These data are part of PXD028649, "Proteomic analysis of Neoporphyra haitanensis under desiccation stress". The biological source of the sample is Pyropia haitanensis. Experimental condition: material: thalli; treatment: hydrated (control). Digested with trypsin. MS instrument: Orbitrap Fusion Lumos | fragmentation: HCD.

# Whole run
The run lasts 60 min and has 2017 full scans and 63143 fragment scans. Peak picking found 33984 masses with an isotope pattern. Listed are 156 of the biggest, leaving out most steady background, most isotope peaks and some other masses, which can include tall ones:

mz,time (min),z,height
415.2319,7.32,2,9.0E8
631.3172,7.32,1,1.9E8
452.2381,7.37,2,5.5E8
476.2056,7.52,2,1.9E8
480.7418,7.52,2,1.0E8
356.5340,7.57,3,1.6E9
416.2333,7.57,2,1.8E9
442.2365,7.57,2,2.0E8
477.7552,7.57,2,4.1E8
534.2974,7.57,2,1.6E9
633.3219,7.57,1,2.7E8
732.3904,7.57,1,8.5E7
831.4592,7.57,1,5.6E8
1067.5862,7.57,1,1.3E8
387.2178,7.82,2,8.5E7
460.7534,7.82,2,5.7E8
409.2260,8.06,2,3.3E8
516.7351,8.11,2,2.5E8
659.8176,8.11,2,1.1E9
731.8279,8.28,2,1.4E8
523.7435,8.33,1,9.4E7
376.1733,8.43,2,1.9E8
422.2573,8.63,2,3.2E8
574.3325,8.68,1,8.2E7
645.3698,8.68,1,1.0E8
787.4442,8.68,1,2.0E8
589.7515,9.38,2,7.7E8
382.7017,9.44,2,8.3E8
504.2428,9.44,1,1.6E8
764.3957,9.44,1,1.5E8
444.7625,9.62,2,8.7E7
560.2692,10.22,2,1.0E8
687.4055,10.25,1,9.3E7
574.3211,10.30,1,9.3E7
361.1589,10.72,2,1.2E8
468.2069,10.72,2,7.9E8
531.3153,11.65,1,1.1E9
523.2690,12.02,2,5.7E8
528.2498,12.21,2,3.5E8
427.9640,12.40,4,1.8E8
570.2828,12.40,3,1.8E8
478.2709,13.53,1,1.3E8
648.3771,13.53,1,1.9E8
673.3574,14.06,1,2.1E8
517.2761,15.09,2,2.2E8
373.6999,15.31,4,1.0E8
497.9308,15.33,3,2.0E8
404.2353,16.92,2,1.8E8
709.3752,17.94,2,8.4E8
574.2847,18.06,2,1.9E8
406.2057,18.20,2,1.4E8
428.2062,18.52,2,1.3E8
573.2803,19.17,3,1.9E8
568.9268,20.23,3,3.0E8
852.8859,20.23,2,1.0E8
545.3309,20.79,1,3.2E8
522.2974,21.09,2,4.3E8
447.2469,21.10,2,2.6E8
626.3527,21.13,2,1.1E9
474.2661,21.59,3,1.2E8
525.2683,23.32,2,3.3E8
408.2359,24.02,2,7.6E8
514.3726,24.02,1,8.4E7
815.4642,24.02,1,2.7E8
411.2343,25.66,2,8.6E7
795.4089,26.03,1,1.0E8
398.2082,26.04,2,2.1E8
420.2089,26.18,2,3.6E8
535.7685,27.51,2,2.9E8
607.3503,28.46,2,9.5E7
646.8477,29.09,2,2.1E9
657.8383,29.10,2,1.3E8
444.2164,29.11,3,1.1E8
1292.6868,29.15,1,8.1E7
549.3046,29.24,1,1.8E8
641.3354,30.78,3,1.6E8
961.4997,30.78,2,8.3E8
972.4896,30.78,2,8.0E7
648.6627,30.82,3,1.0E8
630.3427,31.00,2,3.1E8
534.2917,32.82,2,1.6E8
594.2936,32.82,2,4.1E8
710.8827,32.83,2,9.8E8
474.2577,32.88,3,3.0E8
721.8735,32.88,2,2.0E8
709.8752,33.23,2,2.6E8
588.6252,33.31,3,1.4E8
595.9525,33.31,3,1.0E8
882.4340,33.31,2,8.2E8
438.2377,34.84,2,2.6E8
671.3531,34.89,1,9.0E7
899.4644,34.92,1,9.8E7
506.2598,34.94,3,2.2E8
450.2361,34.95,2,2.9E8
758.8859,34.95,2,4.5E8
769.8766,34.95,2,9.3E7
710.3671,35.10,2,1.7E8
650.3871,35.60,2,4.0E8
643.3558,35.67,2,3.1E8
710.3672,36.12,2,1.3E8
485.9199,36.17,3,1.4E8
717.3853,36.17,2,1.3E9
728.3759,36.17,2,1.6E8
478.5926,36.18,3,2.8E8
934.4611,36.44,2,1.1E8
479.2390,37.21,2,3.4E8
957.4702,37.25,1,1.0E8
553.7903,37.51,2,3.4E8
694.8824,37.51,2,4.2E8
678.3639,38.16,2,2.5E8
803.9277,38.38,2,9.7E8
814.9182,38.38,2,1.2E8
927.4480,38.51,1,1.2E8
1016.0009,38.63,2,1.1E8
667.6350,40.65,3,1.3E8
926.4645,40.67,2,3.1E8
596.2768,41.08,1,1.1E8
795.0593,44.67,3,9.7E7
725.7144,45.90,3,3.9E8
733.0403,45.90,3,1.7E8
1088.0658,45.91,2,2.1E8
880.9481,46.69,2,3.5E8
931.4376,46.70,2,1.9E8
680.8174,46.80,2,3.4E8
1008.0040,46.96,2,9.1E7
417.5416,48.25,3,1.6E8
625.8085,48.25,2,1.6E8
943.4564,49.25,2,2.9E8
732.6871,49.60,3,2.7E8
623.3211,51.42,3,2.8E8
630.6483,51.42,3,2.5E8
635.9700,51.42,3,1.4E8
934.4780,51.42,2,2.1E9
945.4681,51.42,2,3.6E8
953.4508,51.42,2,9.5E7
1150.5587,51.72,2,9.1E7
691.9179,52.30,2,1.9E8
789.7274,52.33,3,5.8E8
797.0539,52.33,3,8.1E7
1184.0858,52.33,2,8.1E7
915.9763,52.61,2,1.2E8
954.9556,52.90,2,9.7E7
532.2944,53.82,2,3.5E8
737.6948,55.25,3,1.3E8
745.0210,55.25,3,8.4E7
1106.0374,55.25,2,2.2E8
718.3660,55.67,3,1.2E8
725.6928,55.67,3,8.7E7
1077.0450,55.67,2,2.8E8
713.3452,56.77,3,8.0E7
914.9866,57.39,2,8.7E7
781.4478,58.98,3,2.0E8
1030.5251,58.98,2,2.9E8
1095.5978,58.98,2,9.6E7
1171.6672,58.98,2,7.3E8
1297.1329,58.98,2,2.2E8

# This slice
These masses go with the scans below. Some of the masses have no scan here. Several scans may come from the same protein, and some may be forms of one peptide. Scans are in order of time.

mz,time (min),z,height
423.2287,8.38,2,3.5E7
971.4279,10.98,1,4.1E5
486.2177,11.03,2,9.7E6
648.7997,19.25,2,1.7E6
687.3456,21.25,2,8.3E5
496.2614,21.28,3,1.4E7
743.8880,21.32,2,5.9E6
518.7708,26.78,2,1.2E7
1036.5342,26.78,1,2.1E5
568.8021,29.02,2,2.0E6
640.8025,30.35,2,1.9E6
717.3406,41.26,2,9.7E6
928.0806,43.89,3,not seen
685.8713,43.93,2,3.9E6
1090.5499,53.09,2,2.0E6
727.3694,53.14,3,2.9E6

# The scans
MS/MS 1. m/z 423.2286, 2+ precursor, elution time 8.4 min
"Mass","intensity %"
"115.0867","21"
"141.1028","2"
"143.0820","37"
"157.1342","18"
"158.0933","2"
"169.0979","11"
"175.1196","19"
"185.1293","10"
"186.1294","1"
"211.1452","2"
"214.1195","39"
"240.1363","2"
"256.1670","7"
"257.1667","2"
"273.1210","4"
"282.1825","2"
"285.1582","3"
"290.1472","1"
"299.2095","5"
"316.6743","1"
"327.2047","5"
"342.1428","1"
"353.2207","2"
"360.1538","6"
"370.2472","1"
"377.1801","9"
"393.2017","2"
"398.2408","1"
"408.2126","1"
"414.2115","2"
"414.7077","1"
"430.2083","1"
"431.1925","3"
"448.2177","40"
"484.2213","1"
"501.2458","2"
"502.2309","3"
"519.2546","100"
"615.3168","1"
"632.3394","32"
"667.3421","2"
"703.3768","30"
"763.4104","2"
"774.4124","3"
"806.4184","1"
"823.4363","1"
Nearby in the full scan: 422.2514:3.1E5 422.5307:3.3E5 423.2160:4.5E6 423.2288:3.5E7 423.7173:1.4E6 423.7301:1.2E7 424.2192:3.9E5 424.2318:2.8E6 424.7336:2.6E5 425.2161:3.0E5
Annotation:
115.0867	a2
143.0820	b2
157.1342	AL-CO internal
158.0933	y1-NH3
175.1196	y1
185.1293	AL internal
214.1195	b3
256.1670	AAL internal
273.1210	y2-NH3
290.1472	y2
299.2095	a4
316.6743	y6++
327.2047	b4
360.1538	y3-NH3
370.2472	a5
377.1801	y3
398.2408	b5
430.2083	y4-H2O
431.1925	y4-NH3
448.2177	y4
501.2458	y5-H2O
502.2309	y5-NH3
519.2546	y5
615.3168	y6-NH3
632.3394	y6
703.3768	y7
774.4124	y8
Matches:
#1 AAALAASDR (confidence 99%)
Protein: Uncharacterized protein (I4F81_000395, A0ACC3BJ52, Pyropia yezoensis)

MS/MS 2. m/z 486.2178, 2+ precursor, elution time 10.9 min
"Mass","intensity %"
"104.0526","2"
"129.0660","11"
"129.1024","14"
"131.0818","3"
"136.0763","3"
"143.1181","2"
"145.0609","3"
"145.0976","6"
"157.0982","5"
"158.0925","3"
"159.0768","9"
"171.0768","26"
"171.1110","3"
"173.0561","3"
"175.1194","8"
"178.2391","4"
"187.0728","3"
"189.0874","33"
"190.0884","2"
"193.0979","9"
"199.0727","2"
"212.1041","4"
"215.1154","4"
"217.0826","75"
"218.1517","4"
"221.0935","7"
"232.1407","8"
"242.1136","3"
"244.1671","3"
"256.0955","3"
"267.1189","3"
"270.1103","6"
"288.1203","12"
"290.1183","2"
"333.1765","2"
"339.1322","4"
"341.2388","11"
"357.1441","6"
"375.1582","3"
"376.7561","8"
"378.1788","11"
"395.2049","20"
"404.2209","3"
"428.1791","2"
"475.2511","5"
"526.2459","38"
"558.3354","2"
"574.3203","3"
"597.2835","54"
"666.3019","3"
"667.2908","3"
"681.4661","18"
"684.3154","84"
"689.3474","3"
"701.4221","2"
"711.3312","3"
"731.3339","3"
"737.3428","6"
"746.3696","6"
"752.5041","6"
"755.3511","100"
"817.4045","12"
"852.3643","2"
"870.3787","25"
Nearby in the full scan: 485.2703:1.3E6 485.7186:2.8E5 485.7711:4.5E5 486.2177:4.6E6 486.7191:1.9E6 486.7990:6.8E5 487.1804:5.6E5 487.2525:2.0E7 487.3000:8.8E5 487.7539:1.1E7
Annotation:
104.0526	M immonium
131.0818	AS-CO internal
136.0763	Y immonium
158.0925	y1-NH3
159.0768	AS internal
175.1194	y1
187.0728	DA internal
189.0874	a2
190.0884	a2 13C
193.0979	YG-CO internal
199.0727	b2-H2O
215.1154	y2-NH3
217.0826	b2
221.0935	YG internal
232.1407	y2
270.1103	b3-H2O
288.1203	b3
290.1183	SAM internal
357.1441	b4-H2O
378.1788	y7++
395.2049	y3
428.1791	b5-H2O
526.2459	y4
597.2835	y5
666.3019	y6-H2O
667.2908	y6-NH3
684.3154	y6
737.3428	y7-H2O
755.3511	y7
852.3643	y8-H2O
870.3787	y8
Matches:
#1 TDASAMYGR (confidence 99%)
Protein: Uncharacterized protein (I4F81_000395, A0ACC3BJ52, Pyropia yezoensis)

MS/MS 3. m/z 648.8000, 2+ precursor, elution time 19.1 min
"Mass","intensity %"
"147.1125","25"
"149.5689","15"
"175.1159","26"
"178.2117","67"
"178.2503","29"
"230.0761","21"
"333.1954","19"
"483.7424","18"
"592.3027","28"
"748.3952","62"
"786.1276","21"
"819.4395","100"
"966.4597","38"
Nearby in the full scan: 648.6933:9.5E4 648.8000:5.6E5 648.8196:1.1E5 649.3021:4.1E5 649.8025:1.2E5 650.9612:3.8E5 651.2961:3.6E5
Annotation:
147.1125	y1
230.0761	b2
333.1954	y2
483.7424	y9++
592.3027	y5
748.3952	y7
819.4395	y8
966.4597	y9
Matches:
#1 NDTM[Oxidation]AGVTASWK (confidence 99%)
Protein: Uncharacterized protein (I4F81_009576, A0ACC3CBB7, Pyropia yezoensis)

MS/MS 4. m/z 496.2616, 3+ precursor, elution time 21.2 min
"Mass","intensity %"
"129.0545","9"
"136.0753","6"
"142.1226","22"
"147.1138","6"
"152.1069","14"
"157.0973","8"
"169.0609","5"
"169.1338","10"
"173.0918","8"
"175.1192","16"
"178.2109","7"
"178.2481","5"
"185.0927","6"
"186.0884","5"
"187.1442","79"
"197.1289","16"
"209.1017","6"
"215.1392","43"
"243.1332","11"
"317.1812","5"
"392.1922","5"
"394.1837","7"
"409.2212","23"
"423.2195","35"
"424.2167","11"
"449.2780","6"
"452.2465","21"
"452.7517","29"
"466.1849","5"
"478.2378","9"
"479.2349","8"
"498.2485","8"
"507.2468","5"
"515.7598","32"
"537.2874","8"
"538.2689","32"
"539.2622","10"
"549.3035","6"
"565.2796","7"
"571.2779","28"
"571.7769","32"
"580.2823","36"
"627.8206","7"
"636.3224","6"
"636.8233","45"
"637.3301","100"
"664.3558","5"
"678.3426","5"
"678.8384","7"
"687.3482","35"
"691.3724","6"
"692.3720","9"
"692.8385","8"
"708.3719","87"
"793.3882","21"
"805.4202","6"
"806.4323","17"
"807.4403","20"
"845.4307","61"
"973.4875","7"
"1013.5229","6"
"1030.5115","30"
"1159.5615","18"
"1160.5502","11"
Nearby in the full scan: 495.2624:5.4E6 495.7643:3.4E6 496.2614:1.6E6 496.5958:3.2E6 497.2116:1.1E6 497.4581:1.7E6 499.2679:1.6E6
Annotation:
136.0753	Y immonium
175.1192	y1
186.0884	GQ internal
187.1442	a2
197.1289	b2-H2O
215.1392	b2
243.1332	LE internal
392.1922	y3-NH3
394.1837	GQHA internal
409.2212	y3
423.2195	y7++
507.2468	y9-NH3++
515.7598	y9++
538.2689	y4
571.2779	y10-H2O++
571.7769	y10-H2O++ 13C
580.2823	y10++
627.8206	y11-H2O++
636.8233	y11++
637.3301	y5
678.3426	y12-H2O++
678.8384	y12-NH3++
687.3482	y12++
708.3719	y6
845.4307	y7
973.4875	y8
1030.5115	y9
1159.5615	y10
Matches:
#1 LTLEGQHAVEYAR (confidence 99%)
Protein: Uncharacterized protein (I4F81_000395, A0ACC3BJ52, Pyropia yezoensis)

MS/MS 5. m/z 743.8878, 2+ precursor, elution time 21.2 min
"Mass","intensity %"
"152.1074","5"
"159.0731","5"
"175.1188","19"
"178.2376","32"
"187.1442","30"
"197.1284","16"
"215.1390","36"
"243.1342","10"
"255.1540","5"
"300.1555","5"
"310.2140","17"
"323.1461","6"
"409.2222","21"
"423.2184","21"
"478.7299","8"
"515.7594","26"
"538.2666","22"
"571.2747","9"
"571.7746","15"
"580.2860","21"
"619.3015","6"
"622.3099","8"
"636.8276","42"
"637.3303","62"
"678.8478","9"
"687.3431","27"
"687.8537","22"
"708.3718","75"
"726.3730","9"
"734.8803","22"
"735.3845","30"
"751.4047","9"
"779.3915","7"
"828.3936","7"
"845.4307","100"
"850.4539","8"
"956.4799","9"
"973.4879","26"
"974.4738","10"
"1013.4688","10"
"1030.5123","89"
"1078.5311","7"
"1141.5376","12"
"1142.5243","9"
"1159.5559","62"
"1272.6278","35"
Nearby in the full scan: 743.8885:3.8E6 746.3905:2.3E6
Same neutral mass as scan 4, at another charge and at about the same time. Recurring here: scan 4's y7++, y8, y9, y9++, y10, y10++, y11++ and y12++.
Annotation:
175.1188	y1
187.1442	a2
197.1284	b2-H2O
215.1390	b2
243.1342	LE internal
300.1555	LEG internal
310.2140	b3-H2O
323.1461	GQH internal
409.2222	y3
423.2184	y7++
478.7299	y8-NH3++
515.7594	y9++
538.2666	y4
571.2747	y10-H2O++
571.7746	y10-NH3++
580.2860	y10++
636.8276	y11++
637.3303	y5
687.3431	y12++
708.3718	y6
734.8803	precursor-H2O++
735.3845	precursor-NH3++
779.3915	b7
828.3936	y7-NH3
845.4307	y7
850.4539	b8
973.4879	y8
1013.4688	y9-NH3
1030.5123	y9
1141.5376	y10-H2O
1142.5243	y10-NH3
1159.5559	y10
1272.6278	y11
Matches:
#1 LTLEGQHAVEYAR (confidence 99%)
Protein: Uncharacterized protein (I4F81_000395, A0ACC3BJ52, Pyropia yezoensis)

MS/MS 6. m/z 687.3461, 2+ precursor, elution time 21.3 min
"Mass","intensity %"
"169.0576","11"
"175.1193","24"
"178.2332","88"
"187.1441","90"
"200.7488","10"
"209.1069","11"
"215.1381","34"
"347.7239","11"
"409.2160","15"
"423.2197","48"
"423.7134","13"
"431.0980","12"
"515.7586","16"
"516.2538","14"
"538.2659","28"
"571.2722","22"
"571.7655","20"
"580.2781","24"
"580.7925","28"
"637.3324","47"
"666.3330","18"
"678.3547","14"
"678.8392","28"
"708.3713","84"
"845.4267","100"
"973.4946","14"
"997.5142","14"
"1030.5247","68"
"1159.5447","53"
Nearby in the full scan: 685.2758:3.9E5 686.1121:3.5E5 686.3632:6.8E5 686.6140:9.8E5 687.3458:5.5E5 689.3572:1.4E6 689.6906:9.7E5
Compared with scan 5, this peptide measures about 113.08 Da lighter. Shared peaks include that scan's y6, y7, y7++, y8, y9, y9++, y10 and y10++.
Annotation:
175.1193	y1
187.1441	a2
215.1381	b2
409.2160	y3
423.2197	y7++
515.7586	y9++
538.2659	y4
571.2722	y10-H2O++
571.7655	y10-NH3++
580.2781	y10++
637.3324	y5
666.3330	b6
678.8392	precursor-NH3++
708.3713	y6
845.4267	y7
973.4946	y8
1030.5247	y9
1159.5447	y10
Matches:
#1 TLEGQHAVEYAR (confidence 99%)
Protein: Uncharacterized protein (I4F81_000395, A0ACC3BJ52, Pyropia yezoensis)

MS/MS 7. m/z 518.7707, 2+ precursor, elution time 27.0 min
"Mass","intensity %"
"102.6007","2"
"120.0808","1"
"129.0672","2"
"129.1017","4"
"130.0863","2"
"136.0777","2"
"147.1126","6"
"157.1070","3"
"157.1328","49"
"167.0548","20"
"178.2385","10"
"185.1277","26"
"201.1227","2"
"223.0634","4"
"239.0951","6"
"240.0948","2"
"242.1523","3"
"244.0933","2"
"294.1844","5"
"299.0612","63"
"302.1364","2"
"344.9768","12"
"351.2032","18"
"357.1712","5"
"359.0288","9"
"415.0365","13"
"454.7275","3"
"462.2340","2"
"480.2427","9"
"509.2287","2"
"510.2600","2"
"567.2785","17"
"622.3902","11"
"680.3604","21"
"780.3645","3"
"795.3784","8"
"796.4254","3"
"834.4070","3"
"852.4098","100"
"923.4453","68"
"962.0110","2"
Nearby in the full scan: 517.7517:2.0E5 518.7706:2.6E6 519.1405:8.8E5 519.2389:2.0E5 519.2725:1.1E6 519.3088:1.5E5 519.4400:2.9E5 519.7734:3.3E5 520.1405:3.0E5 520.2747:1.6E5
Annotation:
120.0808	F immonium
129.0672	AG internal
129.1017	y1-H2O
130.0863	y1-NH3
147.1126	y1
157.1328	a2
185.1277	b2
201.1227	LS internal
242.1523	b3
244.0933	AGD internal
294.1844	y2
351.2032	y3
357.1712	b4
462.2340	y9++
480.2427	y4
510.2600	precursor-NH3++
567.2785	y5
680.3604	y6
795.3784	y7
834.4070	y8-H2O
852.4098	y8
923.4453	y9
Matches:
#1 LAGDLSEGFK (confidence 99%)
Protein: Uncharacterized protein (I4F81_000395, A0ACC3BJ52, Pyropia yezoensis)

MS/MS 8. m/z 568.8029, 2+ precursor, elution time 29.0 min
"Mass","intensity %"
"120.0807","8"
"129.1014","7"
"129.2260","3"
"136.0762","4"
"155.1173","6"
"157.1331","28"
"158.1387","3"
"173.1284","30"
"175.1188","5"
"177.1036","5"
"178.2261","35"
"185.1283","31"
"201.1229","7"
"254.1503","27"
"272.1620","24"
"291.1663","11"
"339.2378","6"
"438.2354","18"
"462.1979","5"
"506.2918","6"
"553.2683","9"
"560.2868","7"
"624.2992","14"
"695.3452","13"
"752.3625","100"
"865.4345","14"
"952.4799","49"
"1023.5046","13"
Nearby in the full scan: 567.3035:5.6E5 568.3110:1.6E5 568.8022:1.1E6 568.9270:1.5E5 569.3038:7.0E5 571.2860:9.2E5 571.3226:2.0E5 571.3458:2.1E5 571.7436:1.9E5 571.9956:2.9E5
Annotation:
120.0807	F immonium
129.1014	y1-H2O
157.1331	a2
158.1387	a2 13C
173.1284	SI-CO internal
185.1283	b2
201.1229	SI internal
254.1503	b3-H2O
272.1620	b3
291.1663	y3
438.2354	y4
553.2683	y5
560.2868	precursor-NH3++
624.2992	y6
695.3452	y7
752.3625	y8
865.4345	y9
952.4799	y10
1023.5046	y11
Matches:
#1 LASIGAADFSGK (confidence 99%)
Protein: Uncharacterized protein (I4F81_000395, A0ACC3BJ52, Pyropia yezoensis)

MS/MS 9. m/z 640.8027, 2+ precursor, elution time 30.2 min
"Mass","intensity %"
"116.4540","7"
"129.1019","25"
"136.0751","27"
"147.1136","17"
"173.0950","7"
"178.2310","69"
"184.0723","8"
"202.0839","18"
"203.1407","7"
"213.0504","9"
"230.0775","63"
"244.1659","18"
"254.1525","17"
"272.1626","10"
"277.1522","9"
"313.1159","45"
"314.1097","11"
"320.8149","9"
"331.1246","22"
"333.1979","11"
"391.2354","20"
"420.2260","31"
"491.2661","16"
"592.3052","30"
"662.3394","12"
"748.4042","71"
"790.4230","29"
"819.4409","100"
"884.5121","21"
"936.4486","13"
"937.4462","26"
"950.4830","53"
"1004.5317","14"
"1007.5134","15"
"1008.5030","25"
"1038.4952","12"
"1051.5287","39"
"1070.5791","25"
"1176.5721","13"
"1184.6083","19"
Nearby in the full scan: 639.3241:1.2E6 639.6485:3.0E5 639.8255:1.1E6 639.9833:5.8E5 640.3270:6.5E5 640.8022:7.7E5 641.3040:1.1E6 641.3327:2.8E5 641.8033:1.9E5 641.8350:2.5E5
Against scan 3, this peptide measures about 15.99 Da lighter. Recurring here: that scan's b2, y1, y2, y5, y7 and y8. Moved by the same mass: scan 3's y9 to 950.4830.
Annotation:
129.1019	y1-H2O
147.1136	y1
173.0950	TA internal
202.0839	a2
213.0504	b2-NH3
230.0775	b2
254.1525	VTA-H2O internal
272.1626	VTA internal
313.1159	b3-H2O
331.1246	b3
333.1979	y2
420.2260	y3
491.2661	y4
592.3052	y5
748.4042	y7
819.4409	y8
950.4830	y9
1051.5287	y10
Matches:
#1 NDTMAGVTASWK (confidence 99%)
Protein: Uncharacterized protein (I4F81_009576, A0ACC3CBB7, Pyropia yezoensis)

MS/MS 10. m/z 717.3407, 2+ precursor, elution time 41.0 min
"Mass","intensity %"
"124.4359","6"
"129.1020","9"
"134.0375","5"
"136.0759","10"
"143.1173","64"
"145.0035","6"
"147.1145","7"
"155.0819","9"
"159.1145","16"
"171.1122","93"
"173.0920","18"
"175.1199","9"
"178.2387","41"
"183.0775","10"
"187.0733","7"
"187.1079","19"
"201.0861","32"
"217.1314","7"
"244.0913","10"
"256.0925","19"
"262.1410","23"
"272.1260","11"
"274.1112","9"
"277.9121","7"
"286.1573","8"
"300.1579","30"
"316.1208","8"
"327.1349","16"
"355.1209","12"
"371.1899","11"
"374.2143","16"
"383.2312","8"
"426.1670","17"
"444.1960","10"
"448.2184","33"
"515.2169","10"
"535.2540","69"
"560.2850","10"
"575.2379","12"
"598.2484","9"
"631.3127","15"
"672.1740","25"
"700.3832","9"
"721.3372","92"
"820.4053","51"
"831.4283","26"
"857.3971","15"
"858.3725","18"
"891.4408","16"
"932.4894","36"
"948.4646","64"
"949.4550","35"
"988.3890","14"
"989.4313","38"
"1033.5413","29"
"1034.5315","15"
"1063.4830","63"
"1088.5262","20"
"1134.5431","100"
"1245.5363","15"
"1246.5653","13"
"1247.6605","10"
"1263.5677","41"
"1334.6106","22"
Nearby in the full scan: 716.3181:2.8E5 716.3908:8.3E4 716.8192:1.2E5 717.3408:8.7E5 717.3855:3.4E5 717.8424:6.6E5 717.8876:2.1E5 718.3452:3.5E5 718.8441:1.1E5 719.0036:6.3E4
Annotation:
129.1020	y1-H2O
143.1173	a2
147.1145	y1
171.1122	b2
173.0920	AE-CO internal
183.0775	AE-H2O internal
187.0733	AD internal
201.0861	AE internal
262.1410	y2
272.1260	AEA internal
286.1573	VW internal
300.1579	b3
371.1899	b4
448.2184	y3
535.2540	y4
721.3372	y5
820.4053	y6
891.4408	y7
948.4646	y8
1063.4830	y9
1134.5431	y10
1246.5653	y11-NH3
1263.5677	y11
1334.6106	y12
Matches:
#1 VAEADGAVWSWDK (confidence 99%)
Protein: Uncharacterized protein (I4F81_000395, A0ACC3BJ52, Pyropia yezoensis)
Likely also present: SVITTTISAADAAGR, charge 2, m/z 717.39; its peaks: y1 175.1199, b2 187.1079, y4 374.2143, y6 560.2850, y10 932.4894, y13 1247.6605

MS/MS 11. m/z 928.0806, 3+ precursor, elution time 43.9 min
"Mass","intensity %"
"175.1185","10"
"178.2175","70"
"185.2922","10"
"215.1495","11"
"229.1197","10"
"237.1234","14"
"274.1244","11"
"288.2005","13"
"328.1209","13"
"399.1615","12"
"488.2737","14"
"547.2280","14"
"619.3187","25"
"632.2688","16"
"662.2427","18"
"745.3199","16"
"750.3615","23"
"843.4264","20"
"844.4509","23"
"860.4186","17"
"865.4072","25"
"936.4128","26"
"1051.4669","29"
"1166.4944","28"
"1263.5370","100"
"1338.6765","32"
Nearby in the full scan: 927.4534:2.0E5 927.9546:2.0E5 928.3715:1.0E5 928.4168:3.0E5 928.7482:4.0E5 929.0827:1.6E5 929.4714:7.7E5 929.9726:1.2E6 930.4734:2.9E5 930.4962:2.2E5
Annotation:
175.1185	y1
229.1197	VE internal
288.2005	y2
488.2737	y4
619.3187	y5
632.2688	y11++
750.3615	y6
843.4264	b7-NH3
865.4072	y7
936.4128	y8
1051.4669	y9
1166.4944	y10
1263.5370	y11
Matches:
#1 VKQEFVEVDGDDSAPDDADMMAELR (confidence 90%)
Protein: Uncharacterized protein (I4F81_012721, A0ACC3CIZ1, Pyropia yezoensis)

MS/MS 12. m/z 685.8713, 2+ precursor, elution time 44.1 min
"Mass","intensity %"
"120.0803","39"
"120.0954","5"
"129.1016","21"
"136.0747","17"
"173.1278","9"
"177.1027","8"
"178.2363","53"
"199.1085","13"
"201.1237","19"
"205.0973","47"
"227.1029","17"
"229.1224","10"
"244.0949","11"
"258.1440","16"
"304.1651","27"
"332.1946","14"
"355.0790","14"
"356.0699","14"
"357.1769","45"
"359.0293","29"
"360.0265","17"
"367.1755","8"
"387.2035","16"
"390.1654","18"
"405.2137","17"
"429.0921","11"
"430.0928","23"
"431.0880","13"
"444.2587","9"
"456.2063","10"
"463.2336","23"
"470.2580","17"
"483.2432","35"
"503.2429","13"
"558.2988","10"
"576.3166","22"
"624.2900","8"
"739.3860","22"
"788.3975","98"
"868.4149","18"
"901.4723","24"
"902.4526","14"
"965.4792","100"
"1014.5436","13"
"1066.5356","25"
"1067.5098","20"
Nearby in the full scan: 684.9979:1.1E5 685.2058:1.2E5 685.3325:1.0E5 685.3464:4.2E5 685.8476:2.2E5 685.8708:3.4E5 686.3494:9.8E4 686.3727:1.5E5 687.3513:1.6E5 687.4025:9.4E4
Annotation:
129.1016	y1-H2O
201.1237	a2
229.1224	b2
357.1769	b3
387.2035	y3-NH3
456.2063	PGTEA internal
470.2580	b4
788.3975	y7
901.4723	y8
1014.5436	y9
Matches:
#1 LDQLLPGTEAWK (confidence 90%)
Protein: Uncharacterized protein (I4F81_009576, A0ACC3CBB7, Pyropia yezoensis)
Likely also present: FGVTPEYLMNAK, charge 2, m/z 685.35; its peaks: b2 205.0973, b3 304.1651, y3 332.1946, b4 405.2137, y4 463.2336, y5 576.3166, y7 868.4149, y8 965.4792

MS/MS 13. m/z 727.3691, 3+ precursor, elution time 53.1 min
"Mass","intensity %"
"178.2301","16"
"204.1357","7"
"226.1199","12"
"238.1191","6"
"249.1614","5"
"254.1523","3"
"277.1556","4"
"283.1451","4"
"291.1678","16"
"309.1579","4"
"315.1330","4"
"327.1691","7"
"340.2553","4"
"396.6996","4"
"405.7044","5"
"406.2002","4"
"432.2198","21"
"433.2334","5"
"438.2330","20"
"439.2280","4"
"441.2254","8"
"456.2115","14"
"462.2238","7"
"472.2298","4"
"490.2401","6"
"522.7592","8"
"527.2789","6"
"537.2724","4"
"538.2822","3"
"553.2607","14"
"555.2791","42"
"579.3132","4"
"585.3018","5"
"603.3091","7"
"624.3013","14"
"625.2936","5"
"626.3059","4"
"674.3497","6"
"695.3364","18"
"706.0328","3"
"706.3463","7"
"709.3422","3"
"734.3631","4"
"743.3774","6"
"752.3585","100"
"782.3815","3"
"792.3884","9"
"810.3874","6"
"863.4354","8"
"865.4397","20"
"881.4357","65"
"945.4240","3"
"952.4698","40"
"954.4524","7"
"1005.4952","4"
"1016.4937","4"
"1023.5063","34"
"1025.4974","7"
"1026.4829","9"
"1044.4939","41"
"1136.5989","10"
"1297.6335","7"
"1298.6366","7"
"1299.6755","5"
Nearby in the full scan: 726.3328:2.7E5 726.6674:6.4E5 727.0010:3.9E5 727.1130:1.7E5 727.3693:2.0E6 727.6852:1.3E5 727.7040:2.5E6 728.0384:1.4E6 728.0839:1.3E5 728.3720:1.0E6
Against scan 8, the neutral mass is about 1043.49 Da heavier. Recurring here: scan 8's y4, y5, y6, y7, y8, y9, y10 and y11.
Annotation:
204.1357	y2
226.1199	b2
249.1614	YL-CO internal
254.1523	VPG internal
277.1556	YL internal
291.1678	y3
309.1579	b3-H2O
315.1330	GAAD internal
327.1691	b3
438.2330	y4
456.2115	b4
527.2789	a5
537.2724	b5-H2O
553.2607	y5
555.2791	b5
624.3013	y6
695.3364	y7
709.3422	b7
752.3585	y8
792.3884	b8-H2O
810.3874	b8
863.4354	b9-H2O
865.4397	y9
881.4357	b9
952.4698	y10
1005.4952	y11-H2O
1023.5063	y11
1026.4829	b10-H2O
1044.4939	b10
1136.5989	y12
1297.6335	b13-H2O
1298.6366	b13-NH3
1299.6755	y13
Matches:
#1 PQTEVPGTAYLASIGAADFSGK (confidence 99%)
Protein: Uncharacterized protein (I4F81_000395, A0ACC3BJ52, Pyropia yezoensis)

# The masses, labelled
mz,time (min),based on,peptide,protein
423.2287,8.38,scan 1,AAALAASDR,Uncharacterized protein (A0ACC3BJ52)
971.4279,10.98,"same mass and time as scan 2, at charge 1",TDASAMYGR,Uncharacterized protein (A0ACC3BJ52)
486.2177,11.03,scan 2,TDASAMYGR,Uncharacterized protein (A0ACC3BJ52)
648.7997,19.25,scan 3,NDTM[Oxidation]AGVTASWK,Uncharacterized protein (A0ACC3CBB7)
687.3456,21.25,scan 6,TLEGQHAVEYAR,Uncharacterized protein (A0ACC3BJ52)
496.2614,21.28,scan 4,LTLEGQHAVEYAR,Uncharacterized protein (A0ACC3BJ52)
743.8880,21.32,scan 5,LTLEGQHAVEYAR,Uncharacterized protein (A0ACC3BJ52)
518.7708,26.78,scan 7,LAGDLSEGFK,Uncharacterized protein (A0ACC3BJ52)
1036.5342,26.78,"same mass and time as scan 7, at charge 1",LAGDLSEGFK,Uncharacterized protein (A0ACC3BJ52)
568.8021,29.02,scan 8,LASIGAADFSGK,Uncharacterized protein (A0ACC3BJ52)
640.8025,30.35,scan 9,NDTMAGVTASWK,Uncharacterized protein (A0ACC3CBB7)
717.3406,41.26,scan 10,VAEADGAVWSWDK,Uncharacterized protein (A0ACC3BJ52)
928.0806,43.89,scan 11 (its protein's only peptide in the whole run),VKQEFVEVDGDDSAPDDADMMAELR,Uncharacterized protein (A0ACC3CIZ1) (rests on one peptide)
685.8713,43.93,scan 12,LDQLLPGTEAWK,Uncharacterized protein (A0ACC3CBB7)
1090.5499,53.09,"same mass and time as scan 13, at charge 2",PQTEVPGTAYLASIGAADFSGK,Uncharacterized protein (A0ACC3BJ52)
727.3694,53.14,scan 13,PQTEVPGTAYLASIGAADFSGK,Uncharacterized protein (A0ACC3BJ52)

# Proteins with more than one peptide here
- Scans 1, 2, 4, 5, 6, 7, 8, 10 and 13: 8 peptides of Uncharacterized protein (I4F81_000395, A0ACC3BJ52, Pyropia yezoensis). These scans cover residues 77-85, 118-130, 165-173, 182-204 and 221-242 of its 299 residues.
- Scans 3, 9 and 12: 2 peptides of Uncharacterized protein (I4F81_009576, A0ACC3CBB7, Pyropia yezoensis). These scans cover residues 177-188 and 229-240 of its 281 residues.